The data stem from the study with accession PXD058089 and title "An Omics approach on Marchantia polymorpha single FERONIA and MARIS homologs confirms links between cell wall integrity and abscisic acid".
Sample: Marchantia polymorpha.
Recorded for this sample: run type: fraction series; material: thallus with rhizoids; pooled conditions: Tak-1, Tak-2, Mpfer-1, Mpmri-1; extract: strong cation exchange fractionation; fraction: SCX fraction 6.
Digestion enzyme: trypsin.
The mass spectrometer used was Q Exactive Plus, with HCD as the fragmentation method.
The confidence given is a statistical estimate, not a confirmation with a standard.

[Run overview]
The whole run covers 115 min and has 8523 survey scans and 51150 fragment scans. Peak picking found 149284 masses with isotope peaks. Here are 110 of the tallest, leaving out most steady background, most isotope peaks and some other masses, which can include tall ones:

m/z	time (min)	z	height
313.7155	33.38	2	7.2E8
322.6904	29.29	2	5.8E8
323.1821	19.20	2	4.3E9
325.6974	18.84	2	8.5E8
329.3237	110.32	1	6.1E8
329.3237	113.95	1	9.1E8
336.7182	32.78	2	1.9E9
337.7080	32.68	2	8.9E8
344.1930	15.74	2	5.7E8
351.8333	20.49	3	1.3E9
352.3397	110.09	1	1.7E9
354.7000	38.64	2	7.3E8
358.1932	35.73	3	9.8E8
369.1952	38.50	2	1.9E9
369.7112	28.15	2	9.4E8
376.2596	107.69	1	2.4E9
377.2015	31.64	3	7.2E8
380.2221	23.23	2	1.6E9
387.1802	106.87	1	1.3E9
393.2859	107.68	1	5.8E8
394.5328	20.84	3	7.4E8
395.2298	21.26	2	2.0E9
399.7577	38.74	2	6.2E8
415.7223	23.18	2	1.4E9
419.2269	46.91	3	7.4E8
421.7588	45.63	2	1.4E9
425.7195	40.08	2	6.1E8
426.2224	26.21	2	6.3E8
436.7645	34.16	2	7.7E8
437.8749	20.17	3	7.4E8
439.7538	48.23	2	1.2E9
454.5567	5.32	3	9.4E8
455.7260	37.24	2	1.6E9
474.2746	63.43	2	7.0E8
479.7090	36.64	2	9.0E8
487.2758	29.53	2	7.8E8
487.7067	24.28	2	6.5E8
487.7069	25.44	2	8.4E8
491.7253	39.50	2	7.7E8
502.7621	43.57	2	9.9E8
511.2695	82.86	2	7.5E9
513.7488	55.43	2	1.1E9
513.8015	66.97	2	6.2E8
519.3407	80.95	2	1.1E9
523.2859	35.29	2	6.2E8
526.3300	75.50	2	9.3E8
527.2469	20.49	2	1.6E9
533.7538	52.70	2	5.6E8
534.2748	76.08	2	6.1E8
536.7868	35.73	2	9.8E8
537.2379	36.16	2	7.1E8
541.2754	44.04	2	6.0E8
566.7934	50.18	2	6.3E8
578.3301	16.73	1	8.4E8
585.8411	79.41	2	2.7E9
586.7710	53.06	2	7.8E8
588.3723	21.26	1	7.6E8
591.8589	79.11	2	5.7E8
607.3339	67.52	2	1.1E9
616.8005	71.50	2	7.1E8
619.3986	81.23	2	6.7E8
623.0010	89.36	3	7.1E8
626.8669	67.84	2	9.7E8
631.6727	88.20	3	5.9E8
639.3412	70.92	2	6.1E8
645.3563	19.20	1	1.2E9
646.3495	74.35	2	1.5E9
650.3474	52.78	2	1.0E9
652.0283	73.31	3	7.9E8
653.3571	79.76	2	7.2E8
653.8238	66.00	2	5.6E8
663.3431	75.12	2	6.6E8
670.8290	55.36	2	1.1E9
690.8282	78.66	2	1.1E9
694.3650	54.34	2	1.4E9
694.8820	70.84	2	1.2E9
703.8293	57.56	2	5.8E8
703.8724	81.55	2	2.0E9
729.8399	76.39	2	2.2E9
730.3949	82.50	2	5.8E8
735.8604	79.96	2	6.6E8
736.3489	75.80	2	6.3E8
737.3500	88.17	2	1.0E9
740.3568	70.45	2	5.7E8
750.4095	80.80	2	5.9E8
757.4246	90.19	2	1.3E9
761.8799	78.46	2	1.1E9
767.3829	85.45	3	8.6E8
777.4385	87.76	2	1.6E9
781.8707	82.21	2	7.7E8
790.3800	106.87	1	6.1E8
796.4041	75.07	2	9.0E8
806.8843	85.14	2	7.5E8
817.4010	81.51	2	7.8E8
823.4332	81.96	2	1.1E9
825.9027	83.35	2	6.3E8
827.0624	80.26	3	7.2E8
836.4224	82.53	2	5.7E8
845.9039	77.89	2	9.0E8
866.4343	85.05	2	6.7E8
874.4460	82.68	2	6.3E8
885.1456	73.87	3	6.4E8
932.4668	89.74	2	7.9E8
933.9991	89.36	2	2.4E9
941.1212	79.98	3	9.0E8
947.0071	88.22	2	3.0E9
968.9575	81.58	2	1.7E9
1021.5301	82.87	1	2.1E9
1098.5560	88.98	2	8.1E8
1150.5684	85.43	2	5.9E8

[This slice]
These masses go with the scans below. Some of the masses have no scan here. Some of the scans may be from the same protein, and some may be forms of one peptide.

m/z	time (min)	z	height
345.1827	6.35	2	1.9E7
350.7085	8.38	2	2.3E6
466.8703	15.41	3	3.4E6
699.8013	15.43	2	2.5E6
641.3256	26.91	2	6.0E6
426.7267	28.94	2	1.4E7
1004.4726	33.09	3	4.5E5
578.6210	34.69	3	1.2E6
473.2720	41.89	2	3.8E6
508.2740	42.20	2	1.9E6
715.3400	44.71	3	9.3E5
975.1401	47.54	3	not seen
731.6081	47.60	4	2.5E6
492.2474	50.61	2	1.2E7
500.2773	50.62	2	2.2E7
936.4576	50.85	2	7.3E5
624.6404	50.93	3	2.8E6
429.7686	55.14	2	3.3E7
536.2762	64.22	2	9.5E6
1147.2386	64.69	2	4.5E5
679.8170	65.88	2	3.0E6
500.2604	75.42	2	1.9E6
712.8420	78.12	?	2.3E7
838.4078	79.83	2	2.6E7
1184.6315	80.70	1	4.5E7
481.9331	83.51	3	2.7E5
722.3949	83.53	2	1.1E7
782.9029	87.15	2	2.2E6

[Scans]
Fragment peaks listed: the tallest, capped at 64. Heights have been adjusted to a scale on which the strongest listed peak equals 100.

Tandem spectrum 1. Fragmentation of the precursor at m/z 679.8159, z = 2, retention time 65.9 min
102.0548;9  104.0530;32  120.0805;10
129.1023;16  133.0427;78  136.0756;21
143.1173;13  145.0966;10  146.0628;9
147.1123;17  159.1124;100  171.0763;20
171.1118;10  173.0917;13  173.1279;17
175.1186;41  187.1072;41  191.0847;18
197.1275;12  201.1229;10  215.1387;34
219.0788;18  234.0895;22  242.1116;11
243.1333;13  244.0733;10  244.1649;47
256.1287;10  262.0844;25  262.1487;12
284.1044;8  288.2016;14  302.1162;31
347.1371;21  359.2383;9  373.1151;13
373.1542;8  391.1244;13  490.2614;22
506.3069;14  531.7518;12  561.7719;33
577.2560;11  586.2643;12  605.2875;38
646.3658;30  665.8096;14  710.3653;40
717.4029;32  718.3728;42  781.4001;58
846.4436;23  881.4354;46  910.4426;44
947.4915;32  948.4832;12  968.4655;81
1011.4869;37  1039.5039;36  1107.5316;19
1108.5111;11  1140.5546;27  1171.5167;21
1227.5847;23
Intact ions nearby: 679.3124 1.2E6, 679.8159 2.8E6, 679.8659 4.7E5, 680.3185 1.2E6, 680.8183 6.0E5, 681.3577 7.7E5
Sequence: MSTASYLDEVSR
ID confidence: 99%
Also possible: none in contention
Fragment assignments:
102.0548;9(imm E)  104.0530;32(imm M)  120.0805;10(none)
129.1023;16(none)  133.0427;78(none)  136.0756;21(imm Y)
143.1173;13(none)  145.0966;10(none)  146.0628;9(none)
147.1123;17(none)  159.1124;100(none)  171.0763;20(none)
171.1118;10(none)  173.0917;13(none)  173.1279;17(none)
175.1186;41(y1)  187.1072;41(none)  191.0847;18(a2)
197.1275;12(none)  201.1229;10(none)  215.1387;34(none)
219.0788;18(b2)  234.0895;22(none)  242.1116;11(none)
243.1333;13(none)  244.0733;10(none)  244.1649;47(none)
256.1287;10(none)  262.0844;25(none)  262.1487;12(y2)
284.1044;8(none)  288.2016;14(none)  302.1162;31(b3-18)
347.1371;21(none)  359.2383;9(none)  373.1151;13(none)
373.1542;8(b4-18)  391.1244;13(none)  490.2614;22(y4)
506.3069;14(none)  531.7518;12(none)  561.7719;33(y10-18(2+))
577.2560;11(none)  586.2643;12(none)  605.2875;38(y5)
646.3658;30(none)  665.8096;14(none)  710.3653;40(none)
717.4029;32(none)  718.3728;42(y6)  781.4001;58(none)
846.4436;23(none)  881.4354;46(y7)  910.4426;44(none)
947.4915;32(none)  948.4832;12(none)  968.4655;81(y8)
1011.4869;37(none)  1039.5039;36(y9)  1107.5316;19(none)
1108.5111;11(none)  1140.5546;27(y10)  1171.5167;21(none)
1227.5847;23(y11)

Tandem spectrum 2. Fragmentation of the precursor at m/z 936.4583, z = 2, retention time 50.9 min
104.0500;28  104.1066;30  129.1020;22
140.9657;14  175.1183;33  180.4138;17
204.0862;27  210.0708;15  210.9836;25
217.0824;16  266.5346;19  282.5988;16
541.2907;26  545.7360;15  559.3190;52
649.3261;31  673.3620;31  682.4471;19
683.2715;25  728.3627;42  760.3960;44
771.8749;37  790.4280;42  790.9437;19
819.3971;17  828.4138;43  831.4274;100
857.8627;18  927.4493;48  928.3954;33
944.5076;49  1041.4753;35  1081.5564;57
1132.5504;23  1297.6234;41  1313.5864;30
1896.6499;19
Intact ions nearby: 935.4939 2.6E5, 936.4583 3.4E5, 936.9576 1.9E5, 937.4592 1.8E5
Sequence: TDLSSASEHIASNPSTVR
ID confidence: 99%
Also possible: none in contention
Fragment assignments:
104.0500;28(none)  104.1066;30(none)  129.1020;22(none)
140.9657;14(none)  175.1183;33(y1)  180.4138;17(none)
204.0862;27(none)  210.0708;15(none)  210.9836;25(none)
217.0824;16(b2)  266.5346;19(none)  282.5988;16(none)
541.2907;26(y10(2+))  545.7360;15(none)  559.3190;52(y5)
649.3261;31(y12(2+))  673.3620;31(y6)  682.4471;19(none)
683.2715;25(none)  728.3627;42(y14(2+))  760.3960;44(y7)
771.8749;37(y15(2+))  790.4280;42(none)  790.9437;19(none)
819.3971;17(none)  828.4138;43(y16(2+))  831.4274;100(y8)
857.8627;18(none)  927.4493;48(prec-18(2+))  928.3954;33(b9)
944.5076;49(y9)  1041.4753;35(b10)  1081.5564;57(y10)
1132.5504;23(none)  1297.6234;41(none)  1313.5864;30(b13)
1896.6499;19(none)

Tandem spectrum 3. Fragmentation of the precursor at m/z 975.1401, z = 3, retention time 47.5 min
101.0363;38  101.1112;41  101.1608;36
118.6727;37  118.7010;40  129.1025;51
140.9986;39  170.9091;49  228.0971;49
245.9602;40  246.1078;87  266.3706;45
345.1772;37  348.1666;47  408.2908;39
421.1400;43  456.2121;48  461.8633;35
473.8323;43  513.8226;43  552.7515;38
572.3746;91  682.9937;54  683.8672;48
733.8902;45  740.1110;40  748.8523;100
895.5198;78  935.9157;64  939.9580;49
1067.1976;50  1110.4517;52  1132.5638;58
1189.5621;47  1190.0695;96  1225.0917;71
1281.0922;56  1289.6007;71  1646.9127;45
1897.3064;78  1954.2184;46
Sequence: TGSVEANGNVDTGHVGTSTDQPPEPSIKK selected as M+1
ID confidence: 85%
Also possible: TGSVEAN[Deamidated]GNVDTGHVGTSTDQPPEPSIKK, 5%
A deamidated peptide is hard to tell from a heavier isotope of the unmodified one.
Fragment assignments (first sequence):
101.0363;38(none)  101.1112;41(none)  101.1608;36(none)
118.6727;37(none)  118.7010;40(none)  129.1025;51(y1-18)
140.9986;39(none)  170.9091;49(none)  228.0971;49(b3-18)
245.9602;40(none)  246.1078;87(b3)  266.3706;45(none)
345.1772;37(b4)  348.1666;47(none)  408.2908;39(none)
421.1400;43(none)  456.2121;48(b5-18)  461.8633;35(none)
473.8323;43(none)  513.8226;43(none)  552.7515;38(none)
572.3746;91(y5)  682.9937;54(none)  683.8672;48(none)
733.8902;45(y14-18(2+))  740.1110;40(none)  748.8523;100(none)
895.5198;78(y8)  935.9157;64(none)  939.9580;49(none)
1067.1976;50(none)  1110.4517;52(none)  1132.5638;58(y22(2+))
1189.5621;47(y23(2+))  1190.0695;96(y23(2+) M+1)  1225.0917;71(y24(2+))
1281.0922;56(y25-17(2+))  1289.6007;71(y25(2+))  1646.9127;45(none)
1897.3064;78(none)  1954.2184;46(none)

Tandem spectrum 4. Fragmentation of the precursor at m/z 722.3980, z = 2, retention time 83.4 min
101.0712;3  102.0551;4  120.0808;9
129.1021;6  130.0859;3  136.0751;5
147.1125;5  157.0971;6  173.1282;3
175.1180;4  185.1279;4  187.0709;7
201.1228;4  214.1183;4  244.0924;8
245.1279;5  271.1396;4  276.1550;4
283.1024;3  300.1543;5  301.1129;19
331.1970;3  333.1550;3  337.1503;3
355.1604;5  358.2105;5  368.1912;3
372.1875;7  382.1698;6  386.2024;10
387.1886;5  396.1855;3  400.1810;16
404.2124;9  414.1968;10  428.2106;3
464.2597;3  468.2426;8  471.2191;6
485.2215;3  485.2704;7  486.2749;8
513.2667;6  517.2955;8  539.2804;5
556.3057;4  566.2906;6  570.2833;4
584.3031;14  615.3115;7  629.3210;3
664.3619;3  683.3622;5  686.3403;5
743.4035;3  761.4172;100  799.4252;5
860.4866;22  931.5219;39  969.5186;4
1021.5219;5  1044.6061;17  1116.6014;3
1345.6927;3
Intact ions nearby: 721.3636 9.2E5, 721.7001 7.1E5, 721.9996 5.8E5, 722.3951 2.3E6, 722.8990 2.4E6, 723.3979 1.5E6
Sequence: VGGGEIAVPFLQEK
ID confidence: 99%
Also possible: none in contention
Fragment assignments:
101.0712;3(imm Q)  102.0551;4(imm E)  120.0808;9(imm F)
129.1021;6(a2)  130.0859;3(y1-17)  136.0751;5(none)
147.1125;5(y1)  157.0971;6(b2)  173.1282;3(none)
175.1180;4(none)  185.1279;4(IA internal)  187.0709;7(GE internal)
201.1228;4(none)  214.1183;4(b3)  244.0924;8(GGE internal)
245.1279;5(PF internal)  271.1396;4(b4)  276.1550;4(y2)
283.1024;3(none)  300.1543;5(GEI internal)  301.1129;19(GGGE internal)
331.1970;3(none)  333.1550;3(none)  337.1503;3(none)
355.1604;5(none)  358.2105;5(PFL internal)  368.1912;3(none)
372.1875;7(a5)  382.1698;6(b5-18)  386.2024;10(y3-18)
387.1886;5(y3-17)  396.1855;3(none)  400.1810;16(b5)
404.2124;9(y3)  414.1968;10(none)  428.2106;3(none)
464.2597;3(none)  468.2426;8(none)  471.2191;6(none)
485.2215;3(none)  485.2704;7(a6)  486.2749;8(none)
513.2667;6(b6)  517.2955;8(y4)  539.2804;5(none)
556.3057;4(a7)  566.2906;6(b7-18)  570.2833;4(none)
584.3031;14(b7)  615.3115;7(PFLQE internal)  629.3210;3(none)
664.3619;3(y5)  683.3622;5(none)  686.3403;5(none)
743.4035;3(y6-18)  761.4172;100(y6)  799.4252;5(none)
860.4866;22(y7)  931.5219;39(y8)  969.5186;4(none)
1021.5219;5(none)  1044.6061;17(y9)  1116.6014;3(none)
1345.6927;3(none)

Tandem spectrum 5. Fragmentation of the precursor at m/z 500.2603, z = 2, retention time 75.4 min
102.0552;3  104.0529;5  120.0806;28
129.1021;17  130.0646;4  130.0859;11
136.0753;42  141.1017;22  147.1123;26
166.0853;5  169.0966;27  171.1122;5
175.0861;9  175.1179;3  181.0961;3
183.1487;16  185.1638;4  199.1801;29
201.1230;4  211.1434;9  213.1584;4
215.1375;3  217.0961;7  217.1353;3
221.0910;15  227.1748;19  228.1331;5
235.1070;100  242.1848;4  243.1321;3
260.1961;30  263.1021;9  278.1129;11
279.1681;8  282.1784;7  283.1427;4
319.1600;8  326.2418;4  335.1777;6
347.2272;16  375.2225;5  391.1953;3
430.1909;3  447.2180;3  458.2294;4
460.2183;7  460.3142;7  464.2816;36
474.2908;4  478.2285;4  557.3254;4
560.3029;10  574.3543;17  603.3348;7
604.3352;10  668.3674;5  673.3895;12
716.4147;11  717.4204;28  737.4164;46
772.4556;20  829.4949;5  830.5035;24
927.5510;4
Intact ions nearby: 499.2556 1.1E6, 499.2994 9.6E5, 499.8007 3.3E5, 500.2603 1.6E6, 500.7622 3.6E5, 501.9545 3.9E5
Sequence: DFYNISIK
ID confidence: 99%
Also possible: none in contention
Fragment assignments:
102.0552;3(none)  104.0529;5(none)  120.0806;28(imm F)
129.1021;17(y1-18)  130.0646;4(none)  130.0859;11(y1-17)
136.0753;42(imm Y)  141.1017;22(none)  147.1123;26(y1)
166.0853;5(none)  169.0966;27(none)  171.1122;5(none)
175.0861;9(none)  175.1179;3(none)  181.0961;3(none)
183.1487;16(none)  185.1638;4(none)  199.1801;29(none)
201.1230;4(IS internal)  211.1434;9(none)  213.1584;4(none)
215.1375;3(none)  217.0961;7(none)  217.1353;3(none)
221.0910;15(none)  227.1748;19(none)  228.1331;5(NI internal)
235.1070;100(a2)  242.1848;4(y2-18)  243.1321;3(none)
260.1961;30(y2)  263.1021;9(b2)  278.1129;11(YN internal)
279.1681;8(y5-17(2+))  282.1784;7(none)  283.1427;4(none)
319.1600;8(none)  326.2418;4(none)  335.1777;6(none)
347.2272;16(y3)  375.2225;5(none)  391.1953;3(YNI internal)
430.1909;3(none)  447.2180;3(none)  458.2294;4(none)
460.2183;7(none)  460.3142;7(y4)  464.2816;36(none)
474.2908;4(none)  478.2285;4(YNIS internal)  557.3254;4(y5-17)
560.3029;10(none)  574.3543;17(y5)  603.3348;7(none)
604.3352;10(none)  668.3674;5(none)  673.3895;12(none)
716.4147;11(none)  717.4204;28(none)  737.4164;46(y6)
772.4556;20(none)  829.4949;5(none)  830.5035;24(none)
927.5510;4(none)
Further peaks fit a co-eluting peptide: APLLEVDLK (2+, m/z 499.30): b2 169.10, b3 282.18, y3 375.22, y4 474.29, y5 603.33, y6 716.41, y7 829.49

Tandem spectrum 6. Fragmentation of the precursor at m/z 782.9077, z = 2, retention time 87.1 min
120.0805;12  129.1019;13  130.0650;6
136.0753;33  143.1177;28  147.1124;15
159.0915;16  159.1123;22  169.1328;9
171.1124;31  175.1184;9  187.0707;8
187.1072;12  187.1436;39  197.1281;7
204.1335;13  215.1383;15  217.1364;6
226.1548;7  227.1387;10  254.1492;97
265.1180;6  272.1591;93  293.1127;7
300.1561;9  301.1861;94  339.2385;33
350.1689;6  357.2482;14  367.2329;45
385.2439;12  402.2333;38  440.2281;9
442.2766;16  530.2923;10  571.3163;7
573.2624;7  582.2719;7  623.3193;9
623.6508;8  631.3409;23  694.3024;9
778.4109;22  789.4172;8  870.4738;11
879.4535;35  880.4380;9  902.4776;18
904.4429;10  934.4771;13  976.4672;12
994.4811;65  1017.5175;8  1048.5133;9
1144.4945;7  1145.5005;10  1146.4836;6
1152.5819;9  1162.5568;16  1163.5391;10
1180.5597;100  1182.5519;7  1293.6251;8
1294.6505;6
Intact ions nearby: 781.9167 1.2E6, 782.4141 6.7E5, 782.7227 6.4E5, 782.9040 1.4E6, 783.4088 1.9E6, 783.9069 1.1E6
Sequence: GLTIWDTFTQTPGK
ID confidence: 99%
Also possible: none in contention
Fragment assignments:
120.0805;12(imm F)  129.1019;13(y1-18)  130.0650;6(none)
136.0753;33(none)  143.1177;28(a2)  147.1124;15(y1)
159.0915;16(imm W)  159.1123;22(none)  169.1328;9(none)
171.1124;31(b2)  175.1184;9(none)  187.0707;8(none)
187.1072;12(y2-17)  187.1436;39(LT-28 internal)  197.1281;7(LT-18 internal)
204.1335;13(y2)  215.1383;15(LT internal)  217.1364;6(none)
226.1548;7(none)  227.1387;10(none)  254.1492;97(b3-18)
265.1180;6(none)  272.1591;93(b3)  293.1127;7(none)
300.1561;9(none)  301.1861;94(y3)  339.2385;33(none)
350.1689;6(TFT internal)  357.2482;14(a4)  367.2329;45(b4-18)
385.2439;12(b4)  402.2333;38(y4)  440.2281;9(y8(2+))
442.2766;16(none)  530.2923;10(y5)  571.3163;7(b5)
573.2624;7(none)  582.2719;7(y10-17(2+))  623.3193;9(none)
623.6508;8(none)  631.3409;23(y6)  694.3024;9(none)
778.4109;22(y7)  789.4172;8(none)  870.4738;11(none)
879.4535;35(y8)  880.4380;9(none)  902.4776;18(none)
904.4429;10(none)  934.4771;13(none)  976.4672;12(y9-18)
994.4811;65(y9)  1017.5175;8(none)  1048.5133;9(none)
1144.4945;7(none)  1145.5005;10(none)  1146.4836;6(none)
1152.5819;9(none)  1162.5568;16(y10-18)  1163.5391;10(y10-17)
1180.5597;100(y10)  1182.5519;7(none)  1293.6251;8(none)
1294.6505;6(none)

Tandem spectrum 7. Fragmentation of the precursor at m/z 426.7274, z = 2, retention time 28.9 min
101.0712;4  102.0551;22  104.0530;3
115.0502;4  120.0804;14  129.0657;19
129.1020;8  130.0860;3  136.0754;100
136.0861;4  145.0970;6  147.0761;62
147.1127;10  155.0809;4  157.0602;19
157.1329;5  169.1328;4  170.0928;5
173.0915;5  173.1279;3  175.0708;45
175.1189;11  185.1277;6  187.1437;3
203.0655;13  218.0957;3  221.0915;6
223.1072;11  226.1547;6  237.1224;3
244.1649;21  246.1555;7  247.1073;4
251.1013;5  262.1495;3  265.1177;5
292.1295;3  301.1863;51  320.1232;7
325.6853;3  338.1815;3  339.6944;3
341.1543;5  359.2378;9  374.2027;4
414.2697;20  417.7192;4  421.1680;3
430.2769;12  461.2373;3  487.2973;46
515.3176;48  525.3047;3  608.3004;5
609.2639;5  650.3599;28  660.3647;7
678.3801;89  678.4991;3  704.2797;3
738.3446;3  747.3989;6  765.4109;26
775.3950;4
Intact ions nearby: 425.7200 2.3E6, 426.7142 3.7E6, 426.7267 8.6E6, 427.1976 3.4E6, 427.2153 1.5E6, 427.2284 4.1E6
Sequence: SSYTIGPK
ID confidence: 99%
Also possible: none in contention
Fragment assignments:
101.0712;4(none)  102.0551;22(none)  104.0530;3(none)
115.0502;4(none)  120.0804;14(none)  129.0657;19(none)
129.1020;8(y1-18)  130.0860;3(y1-17)  136.0754;100(imm Y)
136.0861;4(none)  145.0970;6(none)  147.0761;62(a2)
147.1127;10(y1)  155.0809;4(GP internal)  157.0602;19(b2-18)
157.1329;5(none)  169.1328;4(none)  170.0928;5(none)
173.0915;5(none)  173.1279;3(none)  175.0708;45(b2)
175.1189;11(none)  185.1277;6(none)  187.1437;3(none)
203.0655;13(none)  218.0957;3(none)  221.0915;6(none)
223.1072;11(SY-28 internal)  226.1547;6(y2-18)  237.1224;3(YT-28 internal)
244.1649;21(y2)  246.1555;7(none)  247.1073;4(YT-18 internal)
251.1013;5(SY internal)  262.1495;3(none)  265.1177;5(YT internal)
292.1295;3(none)  301.1863;51(y3)  320.1232;7(b3-18)
325.6853;3(none)  338.1815;3(none)  339.6944;3(y6(2+))
341.1543;5(none)  359.2378;9(none)  374.2027;4(y7-18(2+))
414.2697;20(y4)  417.7192;4(prec-18(2+))  421.1680;3(b4-18)
430.2769;12(none)  461.2373;3(none)  487.2973;46(none)
515.3176;48(y5)  525.3047;3(none)  608.3004;5(none)
609.2639;5(none)  650.3599;28(none)  660.3647;7(y6-18)
678.3801;89(y6)  678.4991;3(none)  704.2797;3(none)
738.3446;3(none)  747.3989;6(y7-18)  765.4109;26(y7)
775.3950;4(none)

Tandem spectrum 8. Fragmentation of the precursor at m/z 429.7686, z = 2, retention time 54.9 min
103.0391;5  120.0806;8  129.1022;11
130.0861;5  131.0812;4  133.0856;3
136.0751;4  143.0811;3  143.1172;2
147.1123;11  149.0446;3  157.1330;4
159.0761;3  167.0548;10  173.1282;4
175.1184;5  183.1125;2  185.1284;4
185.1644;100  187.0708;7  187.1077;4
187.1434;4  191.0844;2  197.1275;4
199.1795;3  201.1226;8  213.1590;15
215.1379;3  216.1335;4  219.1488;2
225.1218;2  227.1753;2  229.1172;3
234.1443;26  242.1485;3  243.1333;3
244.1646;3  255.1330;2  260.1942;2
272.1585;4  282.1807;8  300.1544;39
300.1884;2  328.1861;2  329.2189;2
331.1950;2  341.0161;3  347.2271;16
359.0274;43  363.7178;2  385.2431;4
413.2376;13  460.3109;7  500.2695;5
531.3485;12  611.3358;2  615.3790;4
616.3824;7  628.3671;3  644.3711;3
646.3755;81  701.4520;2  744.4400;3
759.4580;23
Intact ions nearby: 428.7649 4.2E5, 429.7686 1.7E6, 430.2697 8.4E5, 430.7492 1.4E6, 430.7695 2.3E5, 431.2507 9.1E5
Sequence: VIDALLSK
ID confidence: 99%
Also possible: none in contention
Fragment assignments:
103.0391;5(none)  120.0806;8(none)  129.1022;11(y1-18)
130.0861;5(y1-17)  131.0812;4(none)  133.0856;3(none)
136.0751;4(none)  143.0811;3(none)  143.1172;2(none)
147.1123;11(y1)  149.0446;3(none)  157.1330;4(AL-28 internal)
159.0761;3(DA-28 internal)  167.0548;10(none)  173.1282;4(LS-28 internal)
175.1184;5(none)  183.1125;2(LS-18 internal)  185.1284;4(AL internal)
185.1644;100(a2)  187.0708;7(DA internal)  187.1077;4(none)
187.1434;4(none)  191.0844;2(none)  197.1275;4(none)
199.1795;3(LL-28 internal)  201.1226;8(LS internal)  213.1590;15(b2)
215.1379;3(none)  216.1335;4(y2-18)  219.1488;2(none)
225.1218;2(none)  227.1753;2(LL internal)  229.1172;3(ID internal)
234.1443;26(y2)  242.1485;3(none)  243.1333;3(none)
244.1646;3(none)  255.1330;2(none)  260.1942;2(none)
272.1585;4(none)  282.1807;8(none)  300.1544;39(IDA internal)
300.1884;2(a3)  328.1861;2(b3)  329.2189;2(y3-18)
331.1950;2(none)  341.0161;3(none)  347.2271;16(y3)
359.0274;43(none)  363.7178;2(none)  385.2431;4(ALLS internal)
413.2376;13(IDAL internal)  460.3109;7(y4)  500.2695;5(none)
531.3485;12(y5)  611.3358;2(none)  615.3790;4(none)
616.3824;7(none)  628.3671;3(y6-18)  644.3711;3(none)
646.3755;81(y6)  701.4520;2(none)  744.4400;3(none)
759.4580;23(y7)

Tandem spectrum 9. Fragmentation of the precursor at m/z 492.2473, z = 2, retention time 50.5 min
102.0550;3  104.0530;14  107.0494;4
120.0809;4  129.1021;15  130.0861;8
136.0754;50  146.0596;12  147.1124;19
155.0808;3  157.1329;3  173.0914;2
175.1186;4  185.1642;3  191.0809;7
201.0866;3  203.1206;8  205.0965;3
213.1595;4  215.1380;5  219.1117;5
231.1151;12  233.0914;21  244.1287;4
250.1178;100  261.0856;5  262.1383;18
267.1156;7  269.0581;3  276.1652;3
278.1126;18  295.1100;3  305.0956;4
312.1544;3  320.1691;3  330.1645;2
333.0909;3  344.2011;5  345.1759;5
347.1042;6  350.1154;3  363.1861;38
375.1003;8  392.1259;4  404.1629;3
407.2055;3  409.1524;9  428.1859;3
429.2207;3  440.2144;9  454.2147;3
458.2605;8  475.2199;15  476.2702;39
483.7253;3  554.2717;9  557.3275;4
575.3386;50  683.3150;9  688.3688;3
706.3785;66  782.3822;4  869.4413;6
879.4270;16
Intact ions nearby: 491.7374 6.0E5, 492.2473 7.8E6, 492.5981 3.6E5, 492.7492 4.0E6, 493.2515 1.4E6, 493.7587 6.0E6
Sequence: NYMVLTDK
ID confidence: 99%
Also possible: none in contention
Fragment assignments:
102.0550;3(none)  104.0530;14(imm M)  107.0494;4(none)
120.0809;4(none)  129.1021;15(y1-18)  130.0861;8(y1-17)
136.0754;50(imm Y)  146.0596;12(none)  147.1124;19(y1)
155.0808;3(none)  157.1329;3(none)  173.0914;2(none)
175.1186;4(none)  185.1642;3(VL-28 internal)  191.0809;7(none)
201.0866;3(none)  203.1206;8(MV-28 internal)  205.0965;3(none)
213.1595;4(VL internal)  215.1380;5(LT internal)  219.1117;5(none)
231.1151;12(MV internal)  233.0914;21(none)  244.1287;4(y2-18)
250.1178;100(a2)  261.0856;5(b2-17)  262.1383;18(y2)
267.1156;7(YM-28 internal)  269.0581;3(none)  276.1652;3(none)
278.1126;18(b2)  295.1100;3(YM internal)  305.0956;4(none)
312.1544;3(LTD-18 internal)  320.1691;3(none)  330.1645;2(LTD internal)
333.0909;3(none)  344.2011;5(MVL internal)  345.1759;5(y3-18)
347.1042;6(none)  350.1154;3(none)  363.1861;38(y3)
375.1003;8(none)  392.1259;4(b3-17)  404.1629;3(none)
407.2055;3(none)  409.1524;9(b3)  428.1859;3(none)
429.2207;3(none)  440.2144;9(none)  454.2147;3(none)
458.2605;8(y4-18)  475.2199;15(none)  476.2702;39(y4)
483.7253;3(none)  554.2717;9(none)  557.3275;4(y5-18)
575.3386;50(y5)  683.3150;9(none)  688.3688;3(y6-18)
706.3785;66(y6)  782.3822;4(none)  869.4413;6(y7)
879.4270;16(none)

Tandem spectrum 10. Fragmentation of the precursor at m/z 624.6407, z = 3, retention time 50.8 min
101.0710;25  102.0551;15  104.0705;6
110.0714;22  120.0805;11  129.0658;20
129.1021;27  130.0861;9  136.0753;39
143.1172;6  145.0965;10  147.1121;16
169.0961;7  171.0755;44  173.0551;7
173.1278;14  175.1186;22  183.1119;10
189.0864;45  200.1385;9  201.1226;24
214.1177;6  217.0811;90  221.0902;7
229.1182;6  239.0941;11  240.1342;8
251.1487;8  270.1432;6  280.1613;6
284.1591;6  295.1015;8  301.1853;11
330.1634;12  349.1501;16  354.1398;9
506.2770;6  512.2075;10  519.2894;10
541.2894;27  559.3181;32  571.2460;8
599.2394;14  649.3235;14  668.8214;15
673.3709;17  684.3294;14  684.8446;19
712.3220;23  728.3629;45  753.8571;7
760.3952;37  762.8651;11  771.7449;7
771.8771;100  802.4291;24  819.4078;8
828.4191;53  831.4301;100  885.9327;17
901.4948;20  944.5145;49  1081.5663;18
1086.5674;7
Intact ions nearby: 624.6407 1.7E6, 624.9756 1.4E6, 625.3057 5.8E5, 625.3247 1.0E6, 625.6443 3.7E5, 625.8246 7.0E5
The same neutral mass as scan 2, at another charge and at about the same time. The peaks in common include that scan's y8, y9, y10, y10(2+), y12(2+), y14(2+), y15(2+) and y16(2+).
Sequence: TDLSSASEHIASNPSTVR
ID confidence: 99%
Also possible: none in contention
Fragment assignments:
101.0710;25(none)  102.0551;15(imm E)  104.0705;6(none)
110.0714;22(imm H)  120.0805;11(none)  129.0658;20(none)
129.1021;27(none)  130.0861;9(none)  136.0753;39(none)
143.1172;6(none)  145.0965;10(none)  147.1121;16(none)
169.0961;7(none)  171.0755;44(none)  173.0551;7(none)
173.1278;14(LS-28 internal)  175.1186;22(y1)  183.1119;10(LS-18 internal)
189.0864;45(a2)  200.1385;9(none)  201.1226;24(LS internal)
214.1177;6(none)  217.0811;90(b2)  221.0902;7(none)
229.1182;6(DL internal)  239.0941;11(none)  240.1342;8(none)
251.1487;8(HI internal)  270.1432;6(none)  280.1613;6(y5(2+))
284.1591;6(none)  295.1015;8(none)  301.1853;11(none)
330.1634;12(b3)  349.1501;16(none)  354.1398;9(SEH internal)
506.2770;6(none)  512.2075;10(none)  519.2894;10(none)
541.2894;27(y10(2+))  559.3181;32(y5)  571.2460;8(none)
599.2394;14(none)  649.3235;14(y12(2+))  668.8214;15(none)
673.3709;17(none)  684.3294;14(none)  684.8446;19(y13(2+))
712.3220;23(none)  728.3629;45(y14(2+))  753.8571;7(none)
760.3952;37(y7)  762.8651;11(y15-18(2+))  771.7449;7(none)
771.8771;100(y15(2+))  802.4291;24(none)  819.4078;8(y16-18(2+))
828.4191;53(y16(2+))  831.4301;100(y8)  885.9327;17(y17(2+))
901.4948;20(none)  944.5145;49(y9)  1081.5663;18(y10)
1086.5674;7(none)

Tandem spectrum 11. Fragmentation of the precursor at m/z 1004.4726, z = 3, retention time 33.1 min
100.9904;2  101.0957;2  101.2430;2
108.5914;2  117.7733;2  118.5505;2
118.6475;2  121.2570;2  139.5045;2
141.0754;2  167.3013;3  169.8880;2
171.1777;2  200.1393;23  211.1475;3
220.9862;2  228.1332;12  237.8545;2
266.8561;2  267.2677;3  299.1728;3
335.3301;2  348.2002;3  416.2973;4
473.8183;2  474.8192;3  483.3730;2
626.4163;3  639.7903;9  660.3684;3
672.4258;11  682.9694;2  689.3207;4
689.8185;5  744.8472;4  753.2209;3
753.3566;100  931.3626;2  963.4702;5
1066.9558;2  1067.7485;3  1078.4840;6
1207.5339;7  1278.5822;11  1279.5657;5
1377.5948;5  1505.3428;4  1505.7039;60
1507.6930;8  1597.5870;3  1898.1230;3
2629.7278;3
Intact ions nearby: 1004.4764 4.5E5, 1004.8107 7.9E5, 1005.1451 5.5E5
Sequence: not identified

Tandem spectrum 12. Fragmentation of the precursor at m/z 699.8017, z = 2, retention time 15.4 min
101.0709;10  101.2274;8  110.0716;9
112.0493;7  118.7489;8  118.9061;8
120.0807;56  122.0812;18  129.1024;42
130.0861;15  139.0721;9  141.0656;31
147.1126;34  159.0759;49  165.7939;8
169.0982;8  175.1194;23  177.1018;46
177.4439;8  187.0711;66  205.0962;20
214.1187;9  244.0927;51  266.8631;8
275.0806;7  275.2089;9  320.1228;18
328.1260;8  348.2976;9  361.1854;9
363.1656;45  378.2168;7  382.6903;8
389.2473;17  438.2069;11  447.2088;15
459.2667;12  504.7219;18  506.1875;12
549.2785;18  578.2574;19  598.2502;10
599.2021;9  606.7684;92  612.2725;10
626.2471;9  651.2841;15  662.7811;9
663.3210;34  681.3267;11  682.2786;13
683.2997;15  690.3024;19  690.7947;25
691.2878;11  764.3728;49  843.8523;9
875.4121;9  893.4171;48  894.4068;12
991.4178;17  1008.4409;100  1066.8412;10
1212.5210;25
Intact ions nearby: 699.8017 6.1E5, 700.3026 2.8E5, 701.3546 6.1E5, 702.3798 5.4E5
Sequence: GEGFDETNC[Carbamidomethyl]NKK
ID confidence: 99%
Also possible: none in contention
Fragment assignments:
101.0709;10(none)  101.2274;8(none)  110.0716;9(none)
112.0493;7(none)  118.7489;8(none)  118.9061;8(none)
120.0807;56(imm F)  122.0812;18(none)  129.1024;42(y1-18)
130.0861;15(y1-17)  139.0721;9(none)  141.0656;31(none)
147.1126;34(y1)  159.0759;49(a2)  165.7939;8(none)
169.0982;8(none)  175.1194;23(none)  177.1018;46(GF-28 internal)
177.4439;8(none)  187.0711;66(b2)  205.0962;20(GF internal)
214.1187;9(none)  244.0927;51(b3)  266.8631;8(none)
275.0806;7(NC[Carbamidomethyl] internal)  275.2089;9(y2)  320.1228;18(GFD internal)
328.1260;8(none)  348.2976;9(none)  361.1854;9(none)
363.1656;45(none)  378.2168;7(none)  382.6903;8(y6(2+))
389.2473;17(y3)  438.2069;11(y7-18(2+))  447.2088;15(y7(2+))
459.2667;12(none)  504.7219;18(y8(2+))  506.1875;12(b5)
549.2785;18(y4)  578.2574;19(y9(2+))  598.2502;10(y10-17(2+))
599.2021;9(none)  606.7684;92(y10(2+))  612.2725;10(none)
626.2471;9(none)  651.2841;15(none)  662.7811;9(y11-17(2+))
663.3210;34(y5)  681.3267;11(none)  682.2786;13(none)
683.2997;15(none)  690.3024;19(none)  690.7947;25(prec-18(2+))
691.2878;11(prec-17(2+))  764.3728;49(y6)  843.8523;9(none)
875.4121;9(y7-18)  893.4171;48(y7)  894.4068;12(none)
991.4178;17(y8-17)  1008.4409;100(y8)  1066.8412;10(none)
1212.5210;25(y10)

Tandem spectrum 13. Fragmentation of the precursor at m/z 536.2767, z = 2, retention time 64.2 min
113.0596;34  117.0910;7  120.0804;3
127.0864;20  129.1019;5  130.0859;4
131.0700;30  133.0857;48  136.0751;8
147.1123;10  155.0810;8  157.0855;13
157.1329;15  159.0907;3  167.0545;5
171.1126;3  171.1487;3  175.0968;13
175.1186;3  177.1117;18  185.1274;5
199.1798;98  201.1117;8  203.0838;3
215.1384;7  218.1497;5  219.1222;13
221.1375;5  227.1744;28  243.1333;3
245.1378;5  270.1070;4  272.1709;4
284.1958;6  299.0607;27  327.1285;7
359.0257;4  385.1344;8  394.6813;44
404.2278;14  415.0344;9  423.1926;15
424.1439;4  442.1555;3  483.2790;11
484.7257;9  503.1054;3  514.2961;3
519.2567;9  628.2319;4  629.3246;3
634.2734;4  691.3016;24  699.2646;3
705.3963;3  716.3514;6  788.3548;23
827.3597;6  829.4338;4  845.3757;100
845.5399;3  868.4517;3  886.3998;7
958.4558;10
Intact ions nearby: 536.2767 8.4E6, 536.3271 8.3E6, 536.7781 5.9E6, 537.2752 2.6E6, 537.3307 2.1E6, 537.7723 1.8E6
Sequence: LLGPGDDWAK
ID confidence: 99%
Also possible: none in contention
Fragment assignments:
113.0596;34(none)  117.0910;7(none)  120.0804;3(none)
127.0864;20(GP-28 internal)  129.1019;5(y1-18)  130.0859;4(y1-17)
131.0700;30(none)  133.0857;48(none)  136.0751;8(none)
147.1123;10(y1)  155.0810;8(GP internal)  157.0855;13(none)
157.1329;15(none)  159.0907;3(imm W)  167.0545;5(none)
171.1126;3(LG internal)  171.1487;3(none)  175.0968;13(none)
175.1186;3(none)  177.1117;18(none)  185.1274;5(none)
199.1798;98(a2)  201.1117;8(none)  203.0838;3(none)
215.1384;7(none)  218.1497;5(y2)  219.1222;13(none)
221.1375;5(none)  227.1744;28(b2)  243.1333;3(none)
245.1378;5(none)  270.1070;4(PGD internal)  272.1709;4(none)
284.1958;6(b3)  299.0607;27(none)  327.1285;7(GPGD internal)
359.0257;4(none)  385.1344;8(PGDD internal)  394.6813;44(y7(2+))
404.2278;14(y3)  415.0344;9(none)  423.1926;15(y8(2+))
424.1439;4(none)  442.1555;3(none)  483.2790;11(none)
484.7257;9(none)  503.1054;3(none)  514.2961;3(none)
519.2567;9(y4)  628.2319;4(none)  629.3246;3(none)
634.2734;4(none)  691.3016;24(y6)  699.2646;3(none)
705.3963;3(none)  716.3514;6(none)  788.3548;23(y7)
827.3597;6(y8-18)  829.4338;4(none)  845.3757;100(y8)
845.5399;3(none)  868.4517;3(none)  886.3998;7(none)
958.4558;10(y9)

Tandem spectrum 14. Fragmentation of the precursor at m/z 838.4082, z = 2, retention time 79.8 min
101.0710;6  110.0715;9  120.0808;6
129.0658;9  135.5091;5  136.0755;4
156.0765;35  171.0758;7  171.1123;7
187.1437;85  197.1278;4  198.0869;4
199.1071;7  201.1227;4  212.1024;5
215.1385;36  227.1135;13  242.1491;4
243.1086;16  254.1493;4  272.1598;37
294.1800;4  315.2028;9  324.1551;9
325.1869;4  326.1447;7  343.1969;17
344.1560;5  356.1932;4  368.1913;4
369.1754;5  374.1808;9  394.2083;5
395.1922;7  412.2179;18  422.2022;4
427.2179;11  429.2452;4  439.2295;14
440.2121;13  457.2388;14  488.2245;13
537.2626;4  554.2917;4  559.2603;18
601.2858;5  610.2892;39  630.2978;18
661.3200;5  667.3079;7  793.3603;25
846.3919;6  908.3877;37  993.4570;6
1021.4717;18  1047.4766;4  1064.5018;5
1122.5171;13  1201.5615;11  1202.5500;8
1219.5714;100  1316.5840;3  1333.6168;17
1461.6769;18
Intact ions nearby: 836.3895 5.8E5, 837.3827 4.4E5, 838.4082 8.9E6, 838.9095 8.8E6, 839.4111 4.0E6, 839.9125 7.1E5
Sequence: unknown

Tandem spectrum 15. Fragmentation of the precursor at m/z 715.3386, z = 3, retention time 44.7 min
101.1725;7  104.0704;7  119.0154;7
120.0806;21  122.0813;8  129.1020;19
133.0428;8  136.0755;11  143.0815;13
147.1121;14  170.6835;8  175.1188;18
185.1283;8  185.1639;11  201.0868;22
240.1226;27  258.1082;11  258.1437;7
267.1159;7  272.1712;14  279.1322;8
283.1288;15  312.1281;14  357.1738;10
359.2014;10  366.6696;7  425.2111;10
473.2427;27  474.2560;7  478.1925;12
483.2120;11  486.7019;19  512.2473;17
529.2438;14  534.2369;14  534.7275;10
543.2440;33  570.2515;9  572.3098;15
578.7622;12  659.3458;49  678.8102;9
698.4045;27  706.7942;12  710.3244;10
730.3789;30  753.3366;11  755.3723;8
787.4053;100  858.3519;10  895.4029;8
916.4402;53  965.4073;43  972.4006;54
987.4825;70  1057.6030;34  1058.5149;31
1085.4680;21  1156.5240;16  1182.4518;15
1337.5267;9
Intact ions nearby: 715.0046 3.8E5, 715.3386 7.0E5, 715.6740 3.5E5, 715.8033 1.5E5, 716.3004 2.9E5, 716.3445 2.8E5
Sequence: SSHLSSSN[Deamidated]GNLAAEGASVNSPR selected as M+1
ID confidence: 90%
Also possible: none in contention
Fragment assignments:
101.1725;7(none)  104.0704;7(none)  119.0154;7(none)
120.0806;21(none)  122.0813;8(none)  129.1020;19(none)
133.0428;8(none)  136.0755;11(none)  143.0815;13(AA internal)
147.1121;14(none)  170.6835;8(none)  175.1188;18(y1)
185.1283;8(LA internal)  185.1639;11(none)  201.0868;22(AE internal)
240.1226;27(none)  258.1082;11(AEG internal)  258.1437;7(ASV internal)
267.1159;7(none)  272.1712;14(y2)  279.1322;8(none)
283.1288;15(none)  312.1281;14(b3)  357.1738;10(y7-17(2+))
359.2014;10(y3)  366.6696;7(none)  425.2111;10(b4)
473.2427;27(y4)  474.2560;7(none)  478.1925;12(b10-17(2+))
483.2120;11(none)  486.7019;19(b10(2+))  512.2473;17(b5)
529.2438;14(none)  534.2369;14(b11-18(2+))  534.7275;10(b11-17(2+))
543.2440;33(b11(2+))  570.2515;9(b12-17(2+))  572.3098;15(y5)
578.7622;12(b12(2+))  659.3458;49(y6)  678.8102;9(b14(2+))
698.4045;27(none)  706.7942;12(none)  710.3244;10(none)
730.3789;30(y7)  753.3366;11(none)  755.3723;8(none)
787.4053;100(y8)  858.3519;10(b9)  895.4029;8(none)
916.4402;53(y9)  965.4073;43(none)  972.4006;54(b10)
987.4825;70(y10)  1057.6030;34(none)  1058.5149;31(y11)
1085.4680;21(b11)  1156.5240;16(b12)  1182.4518;15(none)
1337.5267;9(none)

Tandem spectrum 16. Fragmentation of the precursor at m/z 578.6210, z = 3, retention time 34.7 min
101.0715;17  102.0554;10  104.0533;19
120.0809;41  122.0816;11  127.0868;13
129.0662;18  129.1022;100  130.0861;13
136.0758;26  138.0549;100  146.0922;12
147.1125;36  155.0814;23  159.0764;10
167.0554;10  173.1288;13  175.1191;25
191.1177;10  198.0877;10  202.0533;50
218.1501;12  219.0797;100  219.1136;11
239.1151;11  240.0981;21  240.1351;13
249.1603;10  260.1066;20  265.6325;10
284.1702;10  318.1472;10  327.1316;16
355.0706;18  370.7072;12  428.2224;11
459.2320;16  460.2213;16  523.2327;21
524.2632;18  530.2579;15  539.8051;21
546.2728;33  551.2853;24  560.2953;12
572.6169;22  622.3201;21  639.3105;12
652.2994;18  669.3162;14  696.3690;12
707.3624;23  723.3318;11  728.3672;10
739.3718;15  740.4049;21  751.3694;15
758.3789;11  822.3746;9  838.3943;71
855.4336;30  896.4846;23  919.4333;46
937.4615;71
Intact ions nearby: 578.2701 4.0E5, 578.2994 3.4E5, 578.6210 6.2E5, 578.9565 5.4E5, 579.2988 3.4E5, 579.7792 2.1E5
Sequence: QQSLTEKPDAINSM[Oxidation]R
ID confidence: 99%
Also possible: none in contention
Fragment assignments:
101.0715;17(a1)  102.0554;10(imm E)  104.0533;19(imm M)
120.0809;41(none)  122.0816;11(none)  127.0868;13(none)
129.0662;18(none)  129.1022;100(none)  130.0861;13(none)
136.0758;26(none)  138.0549;100(none)  146.0922;12(none)
147.1125;36(none)  155.0814;23(none)  159.0764;10(none)
167.0554;10(none)  173.1288;13(none)  175.1191;25(y1)
191.1177;10(none)  198.0877;10(none)  202.0533;50(none)
218.1501;12(none)  219.0797;100(none)  219.1136;11(none)
239.1151;11(b2-18)  240.0981;21(b2-17)  240.1351;13(none)
249.1603;10(none)  260.1066;20(none)  265.6325;10(none)
284.1702;10(none)  318.1472;10(none)  327.1316;16(b3-17)
355.0706;18(none)  370.7072;12(none)  428.2224;11(y8-64(2+))
459.2320;16(y4-64)  460.2213;16(y8(2+))  523.2327;21(y4)
524.2632;18(y9(2+))  530.2579;15(none)  539.8051;21(none)
546.2728;33(none)  551.2853;24(none)  560.2953;12(none)
572.6169;22(prec-18(3+))  622.3201;21(none)  639.3105;12(y11(2+))
652.2994;18(none)  669.3162;14(b6-18)  696.3690;12(none)
707.3624;23(y6)  723.3318;11(none)  728.3672;10(none)
739.3718;15(y13(2+))  740.4049;21(none)  751.3694;15(none)
758.3789;11(y7-64)  822.3746;9(y7)  838.3943;71(none)
855.4336;30(y8-64)  896.4846;23(none)  919.4333;46(y8)
937.4615;71(none)

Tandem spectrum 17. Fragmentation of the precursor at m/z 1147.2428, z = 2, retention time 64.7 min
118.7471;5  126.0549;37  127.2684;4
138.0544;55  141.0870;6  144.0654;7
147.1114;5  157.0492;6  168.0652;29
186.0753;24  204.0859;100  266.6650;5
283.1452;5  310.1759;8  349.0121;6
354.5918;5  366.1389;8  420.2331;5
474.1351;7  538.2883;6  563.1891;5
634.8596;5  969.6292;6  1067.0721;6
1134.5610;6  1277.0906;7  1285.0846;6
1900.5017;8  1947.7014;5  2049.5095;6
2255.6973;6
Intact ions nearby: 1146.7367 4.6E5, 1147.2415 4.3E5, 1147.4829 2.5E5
Sequence: none found

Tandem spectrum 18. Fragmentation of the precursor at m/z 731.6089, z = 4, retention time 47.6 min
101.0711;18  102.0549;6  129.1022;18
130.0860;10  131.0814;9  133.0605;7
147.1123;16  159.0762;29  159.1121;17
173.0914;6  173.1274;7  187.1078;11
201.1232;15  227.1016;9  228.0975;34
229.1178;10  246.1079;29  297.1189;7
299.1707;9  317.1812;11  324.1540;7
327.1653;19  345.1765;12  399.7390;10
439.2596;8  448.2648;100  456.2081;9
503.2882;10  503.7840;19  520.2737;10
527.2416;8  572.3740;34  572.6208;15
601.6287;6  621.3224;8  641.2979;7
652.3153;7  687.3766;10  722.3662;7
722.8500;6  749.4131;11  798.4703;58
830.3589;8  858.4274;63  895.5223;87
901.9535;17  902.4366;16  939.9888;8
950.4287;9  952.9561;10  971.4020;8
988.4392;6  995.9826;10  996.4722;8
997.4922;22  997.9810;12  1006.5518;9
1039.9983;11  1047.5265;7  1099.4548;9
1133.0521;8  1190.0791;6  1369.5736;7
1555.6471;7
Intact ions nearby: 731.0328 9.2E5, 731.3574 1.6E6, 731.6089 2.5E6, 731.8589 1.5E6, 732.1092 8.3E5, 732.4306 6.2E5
Sequence: TGSVEANGNVDTGHVGTSTDQPPEPSIKK selected as M+1
ID confidence: 85%
Also possible: none in contention
Fragment assignments:
101.0711;18(imm Q)  102.0549;6(imm E)  129.1022;18(y1-18)
130.0860;10(y1-17)  131.0814;9(a2)  133.0605;7(none)
147.1123;16(y1)  159.0762;29(b2)  159.1121;17(y4(3+))
173.0914;6(none)  173.1274;7(SI-28 internal)  187.1078;11(SV internal)
201.1232;15(SI internal)  227.1016;9(PE internal)  228.0975;34(b3-18)
229.1178;10(VE internal)  246.1079;29(b3)  297.1189;7(none)
299.1707;9(none)  317.1812;11(a4)  324.1540;7(PPE internal)
327.1653;19(b4-18)  345.1765;12(b4)  399.7390;10(y7(2+))
439.2596;8(y8-18(2+))  448.2648;100(y8(2+))  456.2081;9(b5-18)
503.2882;10(y9-18(2+))  503.7840;19(y9-17(2+))  520.2737;10(none)
527.2416;8(b6-18)  572.3740;34(y5)  572.6208;15(none)
601.6287;6(none)  621.3224;8(PPEPSI internal)  641.2979;7(none)
652.3153;7(none)  687.3766;10(none)  722.3662;7(none)
722.8500;6(none)  749.4131;11(none)  798.4703;58(y7)
830.3589;8(b9)  858.4274;63(none)  895.5223;87(y8)
901.9535;17(none)  902.4366;16(none)  939.9888;8(none)
950.4287;9(none)  952.9561;10(none)  971.4020;8(none)
988.4392;6(none)  995.9826;10(none)  996.4722;8(none)
997.4922;22(y19(2+))  997.9810;12(none)  1006.5518;9(y9-17)
1039.9983;11(none)  1047.5265;7(none)  1099.4548;9(none)
1133.0521;8(none)  1190.0791;6(none)  1369.5736;7(none)
1555.6471;7(none)

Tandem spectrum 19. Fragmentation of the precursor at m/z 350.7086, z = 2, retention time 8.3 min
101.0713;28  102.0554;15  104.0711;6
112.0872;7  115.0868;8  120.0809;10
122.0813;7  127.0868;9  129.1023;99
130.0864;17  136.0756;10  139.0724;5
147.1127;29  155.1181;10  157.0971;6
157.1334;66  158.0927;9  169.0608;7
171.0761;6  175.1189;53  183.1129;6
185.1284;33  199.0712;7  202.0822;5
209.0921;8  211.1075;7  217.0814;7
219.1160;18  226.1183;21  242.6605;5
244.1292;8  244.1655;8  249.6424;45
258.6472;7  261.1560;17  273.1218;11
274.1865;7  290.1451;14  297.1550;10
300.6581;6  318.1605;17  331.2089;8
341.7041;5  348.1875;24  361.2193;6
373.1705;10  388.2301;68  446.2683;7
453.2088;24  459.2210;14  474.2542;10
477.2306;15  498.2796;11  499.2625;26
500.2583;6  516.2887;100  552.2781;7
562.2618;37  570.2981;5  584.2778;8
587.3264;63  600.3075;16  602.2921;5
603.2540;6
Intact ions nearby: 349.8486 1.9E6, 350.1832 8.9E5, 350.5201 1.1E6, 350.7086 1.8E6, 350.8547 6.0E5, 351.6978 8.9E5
Sequence: LAQGGVR
ID confidence: 99%
Also possible: none in contention
Fragment assignments:
101.0713;28(imm Q)  102.0554;15(none)  104.0711;6(none)
112.0872;7(imm R-17)  115.0868;8(none)  120.0809;10(none)
122.0813;7(none)  127.0868;9(none)  129.1023;99(none)
130.0864;17(none)  136.0756;10(none)  139.0724;5(none)
147.1127;29(none)  155.1181;10(none)  157.0971;6(none)
157.1334;66(a2)  158.0927;9(y1-17)  169.0608;7(none)
171.0761;6(none)  175.1189;53(y1)  183.1129;6(none)
185.1284;33(b2)  199.0712;7(none)  202.0822;5(none)
209.0921;8(none)  211.1075;7(none)  217.0814;7(none)
219.1160;18(none)  226.1183;21(none)  242.6605;5(none)
244.1292;8(none)  244.1655;8(none)  249.6424;45(none)
258.6472;7(y5(2+))  261.1560;17(none)  273.1218;11(none)
274.1865;7(y2)  290.1451;14(none)  297.1550;10(none)
300.6581;6(none)  318.1605;17(none)  331.2089;8(y3)
341.7041;5(prec-18(2+))  348.1875;24(none)  361.2193;6(none)
373.1705;10(none)  388.2301;68(y4)  446.2683;7(none)
453.2088;24(none)  459.2210;14(none)  474.2542;10(none)
477.2306;15(none)  498.2796;11(none)  499.2625;26(y5-17)
500.2583;6(none)  516.2887;100(y5)  552.2781;7(none)
562.2618;37(none)  570.2981;5(y6-17)  584.2778;8(none)
587.3264;63(y6)  600.3075;16(none)  602.2921;5(none)
603.2540;6(none)

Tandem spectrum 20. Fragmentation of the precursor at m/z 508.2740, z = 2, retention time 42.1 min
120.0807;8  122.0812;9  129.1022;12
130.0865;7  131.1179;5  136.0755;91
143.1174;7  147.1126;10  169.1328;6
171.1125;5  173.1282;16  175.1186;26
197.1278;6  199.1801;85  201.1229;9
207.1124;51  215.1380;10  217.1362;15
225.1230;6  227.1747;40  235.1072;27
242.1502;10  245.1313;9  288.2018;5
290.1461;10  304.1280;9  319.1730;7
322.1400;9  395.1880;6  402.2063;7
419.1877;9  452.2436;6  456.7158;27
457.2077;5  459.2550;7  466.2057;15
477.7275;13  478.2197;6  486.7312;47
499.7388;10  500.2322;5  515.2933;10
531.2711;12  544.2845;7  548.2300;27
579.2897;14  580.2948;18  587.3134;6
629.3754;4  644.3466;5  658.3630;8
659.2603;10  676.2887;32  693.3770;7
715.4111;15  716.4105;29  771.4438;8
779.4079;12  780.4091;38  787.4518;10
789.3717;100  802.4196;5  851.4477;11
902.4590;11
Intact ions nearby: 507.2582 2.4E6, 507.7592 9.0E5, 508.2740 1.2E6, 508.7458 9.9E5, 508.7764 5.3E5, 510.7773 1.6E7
Sequence: LILQEEDR
ID confidence: 99%
Also possible: none in contention
Fragment assignments:
120.0807;8(none)  122.0812;9(none)  129.1022;12(none)
130.0865;7(none)  131.1179;5(none)  136.0755;91(none)
143.1174;7(none)  147.1126;10(none)  169.1328;6(none)
171.1125;5(none)  173.1282;16(none)  175.1186;26(y1)
197.1278;6(none)  199.1801;85(a2)  201.1229;9(none)
207.1124;51(none)  215.1380;10(none)  217.1362;15(none)
225.1230;6(none)  227.1747;40(b2)  235.1072;27(none)
242.1502;10(none)  245.1313;9(none)  288.2018;5(none)
290.1461;10(y2)  304.1280;9(none)  319.1730;7(none)
322.1400;9(none)  395.1880;6(y6(2+))  402.2063;7(none)
419.1877;9(y3)  452.2436;6(none)  456.7158;27(none)
457.2077;5(none)  459.2550;7(none)  466.2057;15(none)
477.7275;13(none)  478.2197;6(none)  486.7312;47(none)
499.7388;10(none)  500.2322;5(LQEE internal)  515.2933;10(none)
531.2711;12(none)  544.2845;7(none)  548.2300;27(y4)
579.2897;14(none)  580.2948;18(none)  587.3134;6(none)
629.3754;4(none)  644.3466;5(none)  658.3630;8(none)
659.2603;10(y5-17)  676.2887;32(y5)  693.3770;7(none)
715.4111;15(none)  716.4105;29(none)  771.4438;8(none)
779.4079;12(none)  780.4091;38(none)  787.4518;10(none)
789.3717;100(y6)  802.4196;5(none)  851.4477;11(none)
902.4590;11(y7)

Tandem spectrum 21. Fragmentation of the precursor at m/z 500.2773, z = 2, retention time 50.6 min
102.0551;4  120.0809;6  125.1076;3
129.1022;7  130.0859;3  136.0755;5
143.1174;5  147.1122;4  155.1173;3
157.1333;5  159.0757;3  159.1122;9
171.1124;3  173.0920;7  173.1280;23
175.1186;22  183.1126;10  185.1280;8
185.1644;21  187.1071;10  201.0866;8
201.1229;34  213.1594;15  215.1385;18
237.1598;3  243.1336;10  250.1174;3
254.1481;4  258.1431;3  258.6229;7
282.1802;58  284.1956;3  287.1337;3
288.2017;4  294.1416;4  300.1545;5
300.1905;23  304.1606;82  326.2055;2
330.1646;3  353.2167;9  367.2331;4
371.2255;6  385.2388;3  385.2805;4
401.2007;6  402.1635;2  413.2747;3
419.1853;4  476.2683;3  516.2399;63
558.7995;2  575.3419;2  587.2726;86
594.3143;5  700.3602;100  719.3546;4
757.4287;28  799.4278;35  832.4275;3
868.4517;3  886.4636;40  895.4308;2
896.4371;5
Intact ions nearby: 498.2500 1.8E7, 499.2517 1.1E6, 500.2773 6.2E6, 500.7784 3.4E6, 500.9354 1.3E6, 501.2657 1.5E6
Sequence: LSVLAPDER
ID confidence: 99%
Also possible: none in contention
Fragment assignments:
102.0551;4(imm E)  120.0809;6(none)  125.1076;3(none)
129.1022;7(none)  130.0859;3(none)  136.0755;5(none)
143.1174;5(none)  147.1122;4(none)  155.1173;3(none)
157.1333;5(LA-28 internal)  159.0757;3(none)  159.1122;9(SV-28 internal)
171.1124;3(none)  173.0920;7(none)  173.1280;23(a2)
175.1186;22(y1)  183.1126;10(b2-18)  185.1280;8(LA internal)
185.1644;21(VL-28 internal)  187.1071;10(SV internal)  201.0866;8(none)
201.1229;34(b2)  213.1594;15(VL internal)  215.1385;18(none)
237.1598;3(none)  243.1336;10(none)  250.1174;3(none)
254.1481;4(none)  258.1431;3(none)  258.6229;7(y4(2+))
282.1802;58(b3-18)  284.1956;3(VLA internal)  287.1337;3(y2-17)
288.2017;4(none)  294.1416;4(y5(2+))  300.1545;5(none)
300.1905;23(b3)  304.1606;82(y2)  326.2055;2(none)
330.1646;3(none)  353.2167;9(none)  367.2331;4(none)
371.2255;6(SVLA internal)  385.2388;3(none)  385.2805;4(a4)
401.2007;6(none)  402.1635;2(y3-17)  413.2747;3(b4)
419.1853;4(y3)  476.2683;3(none)  516.2399;63(y4)
558.7995;2(none)  575.3419;2(none)  587.2726;86(y5)
594.3143;5(none)  700.3602;100(y6)  719.3546;4(none)
757.4287;28(none)  799.4278;35(y7)  832.4275;3(none)
868.4517;3(y8-18)  886.4636;40(y8)  895.4308;2(none)
896.4371;5(none)

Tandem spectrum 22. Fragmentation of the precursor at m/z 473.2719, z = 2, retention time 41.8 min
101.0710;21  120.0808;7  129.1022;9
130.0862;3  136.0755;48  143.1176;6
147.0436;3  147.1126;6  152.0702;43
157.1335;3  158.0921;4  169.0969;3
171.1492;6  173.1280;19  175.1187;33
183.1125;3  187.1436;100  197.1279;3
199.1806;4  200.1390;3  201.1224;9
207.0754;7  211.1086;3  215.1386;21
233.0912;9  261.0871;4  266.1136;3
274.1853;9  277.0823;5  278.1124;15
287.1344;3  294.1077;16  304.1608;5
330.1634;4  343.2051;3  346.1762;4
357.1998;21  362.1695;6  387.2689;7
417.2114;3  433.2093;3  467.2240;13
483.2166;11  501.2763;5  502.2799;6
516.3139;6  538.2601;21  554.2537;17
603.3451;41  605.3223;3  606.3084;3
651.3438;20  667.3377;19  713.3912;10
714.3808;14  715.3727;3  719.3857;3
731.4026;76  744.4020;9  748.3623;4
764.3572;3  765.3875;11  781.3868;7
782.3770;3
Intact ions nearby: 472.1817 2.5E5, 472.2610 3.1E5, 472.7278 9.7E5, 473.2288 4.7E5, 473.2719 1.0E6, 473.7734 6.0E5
Sequence: TLQSEIVR
ID confidence: 99%
Also possible: none in contention
Fragment assignments:
101.0710;21(imm Q)  120.0808;7(none)  129.1022;9(none)
130.0862;3(none)  136.0755;48(none)  143.1176;6(none)
147.0436;3(none)  147.1126;6(none)  152.0702;43(none)
157.1335;3(none)  158.0921;4(y1-17)  169.0969;3(none)
171.1492;6(none)  173.1280;19(none)  175.1187;33(y1)
183.1125;3(none)  187.1436;100(a2)  197.1279;3(b2-18)
199.1806;4(none)  200.1390;3(none)  201.1224;9(none)
207.0754;7(none)  211.1086;3(none)  215.1386;21(b2)
233.0912;9(none)  261.0871;4(none)  266.1136;3(none)
274.1853;9(y2)  277.0823;5(none)  278.1124;15(none)
287.1344;3(none)  294.1077;16(none)  304.1608;5(none)
330.1634;4(SEI internal)  343.2051;3(none)  346.1762;4(none)
357.1998;21(y6-18(2+))  362.1695;6(none)  387.2689;7(y3)
417.2114;3(none)  433.2093;3(none)  467.2240;13(none)
483.2166;11(none)  501.2763;5(none)  502.2799;6(none)
516.3139;6(y4)  538.2601;21(none)  554.2537;17(none)
603.3451;41(y5)  605.3223;3(none)  606.3084;3(none)
651.3438;20(none)  667.3377;19(none)  713.3912;10(y6-18)
714.3808;14(y6-17)  715.3727;3(none)  719.3857;3(none)
731.4026;76(y6)  744.4020;9(none)  748.3623;4(none)
764.3572;3(none)  765.3875;11(none)  781.3868;7(none)
782.3770;3(none)

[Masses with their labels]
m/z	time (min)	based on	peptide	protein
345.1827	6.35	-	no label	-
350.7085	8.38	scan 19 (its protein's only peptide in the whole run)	LAQGGVR	Aspergillus nuclease S1 (A0A176WDW2) (rests on one peptide)
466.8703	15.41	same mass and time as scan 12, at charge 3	GEGFDETNC[Carbamidomethyl]NKK	Uncharacterized protein (A0A176VWC2)
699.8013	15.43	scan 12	GEGFDETNC[Carbamidomethyl]NKK	Uncharacterized protein (A0A176VWC2)
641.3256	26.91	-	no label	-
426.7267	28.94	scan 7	SSYTIGPK	Uncharacterized protein (A0A176WI59)
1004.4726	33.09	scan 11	no label	-
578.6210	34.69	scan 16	QQSLTEKPDAINSM[Oxidation]R	Uncharacterized protein (A0A2R6X7U4)
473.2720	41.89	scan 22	TLQSEIVR	Uncharacterized protein (A0A2R6X7U4)
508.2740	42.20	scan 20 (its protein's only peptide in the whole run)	LILQEEDR	THO complex subunit 5 (A0A2R6XJB1) (rests on one peptide)
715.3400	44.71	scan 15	SSHLSSSN[Deamidated]GNLAAEGASVNSPR selected as M+1	Uncharacterized protein (A0A2R6X7U4)
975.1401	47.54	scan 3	TGSVEANGNVDTGHVGTSTDQPPEPSIKK selected as M+1	Uncharacterized protein (A0A2R6X7U4)
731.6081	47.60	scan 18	TGSVEANGNVDTGHVGTSTDQPPEPSIKK selected as M+1	Uncharacterized protein (A0A2R6X7U4)
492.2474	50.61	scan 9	NYMVLTDK	Uncharacterized protein (A0A176WI59)
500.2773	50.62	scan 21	LSVLAPDER	DNA damage-inducible protein 1 (A0A2R6X8F1)
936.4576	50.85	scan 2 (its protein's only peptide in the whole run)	TDLSSASEHIASNPSTVR	Uncharacterized protein (A0A176VMM4) (rests on one peptide)
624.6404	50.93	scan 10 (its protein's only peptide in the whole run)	TDLSSASEHIASNPSTVR	Uncharacterized protein (A0A176VMM4) (rests on one peptide)
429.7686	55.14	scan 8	VIDALLSK	Beta-glucosidase (A0A176W777)
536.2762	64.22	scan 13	LLGPGDDWAK	Uncharacterized protein (A0A176WI59)
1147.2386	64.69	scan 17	no label	-
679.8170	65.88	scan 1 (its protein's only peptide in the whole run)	MSTASYLDEVSR	Alpha/beta hydrolase fold-3 domain-containing protein (A0A176WRE1) (rests on one peptide)
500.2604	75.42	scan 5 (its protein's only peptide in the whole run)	DFYNISIK	Uncharacterized protein (A0A176VTB2) (rests on one peptide)
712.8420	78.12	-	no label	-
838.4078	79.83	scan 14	no label	-
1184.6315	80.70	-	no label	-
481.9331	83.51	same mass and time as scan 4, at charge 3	VGGGEIAVPFLQEK	DNA damage-inducible protein 1 (A0A2R6X8F1)
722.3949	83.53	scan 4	VGGGEIAVPFLQEK	DNA damage-inducible protein 1 (A0A2R6X8F1)
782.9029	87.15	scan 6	GLTIWDTFTQTPGK	Beta-glucosidase (A0A176W777)

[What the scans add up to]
- Scans 3, 15, 16, 18 and 22: 4 peptides of Uncharacterized protein (MARPO_0031s0138, A0A2R6X7U4). These scans cover residues 439-453, 510-531, 706-713 and 941-969 of its 1393 residues.
- Scans 4 and 21: 2 peptides of DNA damage-inducible protein 1 (MARPO_0030s0110, A0A2R6X8F1). These scans cover residues 3-11 and 307-320 of its 426 residues.
- Scans 6 and 8: 2 peptides of Beta-glucosidase (AXG93_115s1620, A0A176W777). These scans cover residues 100-113 and 174-181 of its 561 residues.
- Scans 7, 9 and 13: 3 peptides of Uncharacterized protein (AXG93_1865s1190, A0A176WI59). These scans cover residues 163-170 and 174-191 of its 243 residues.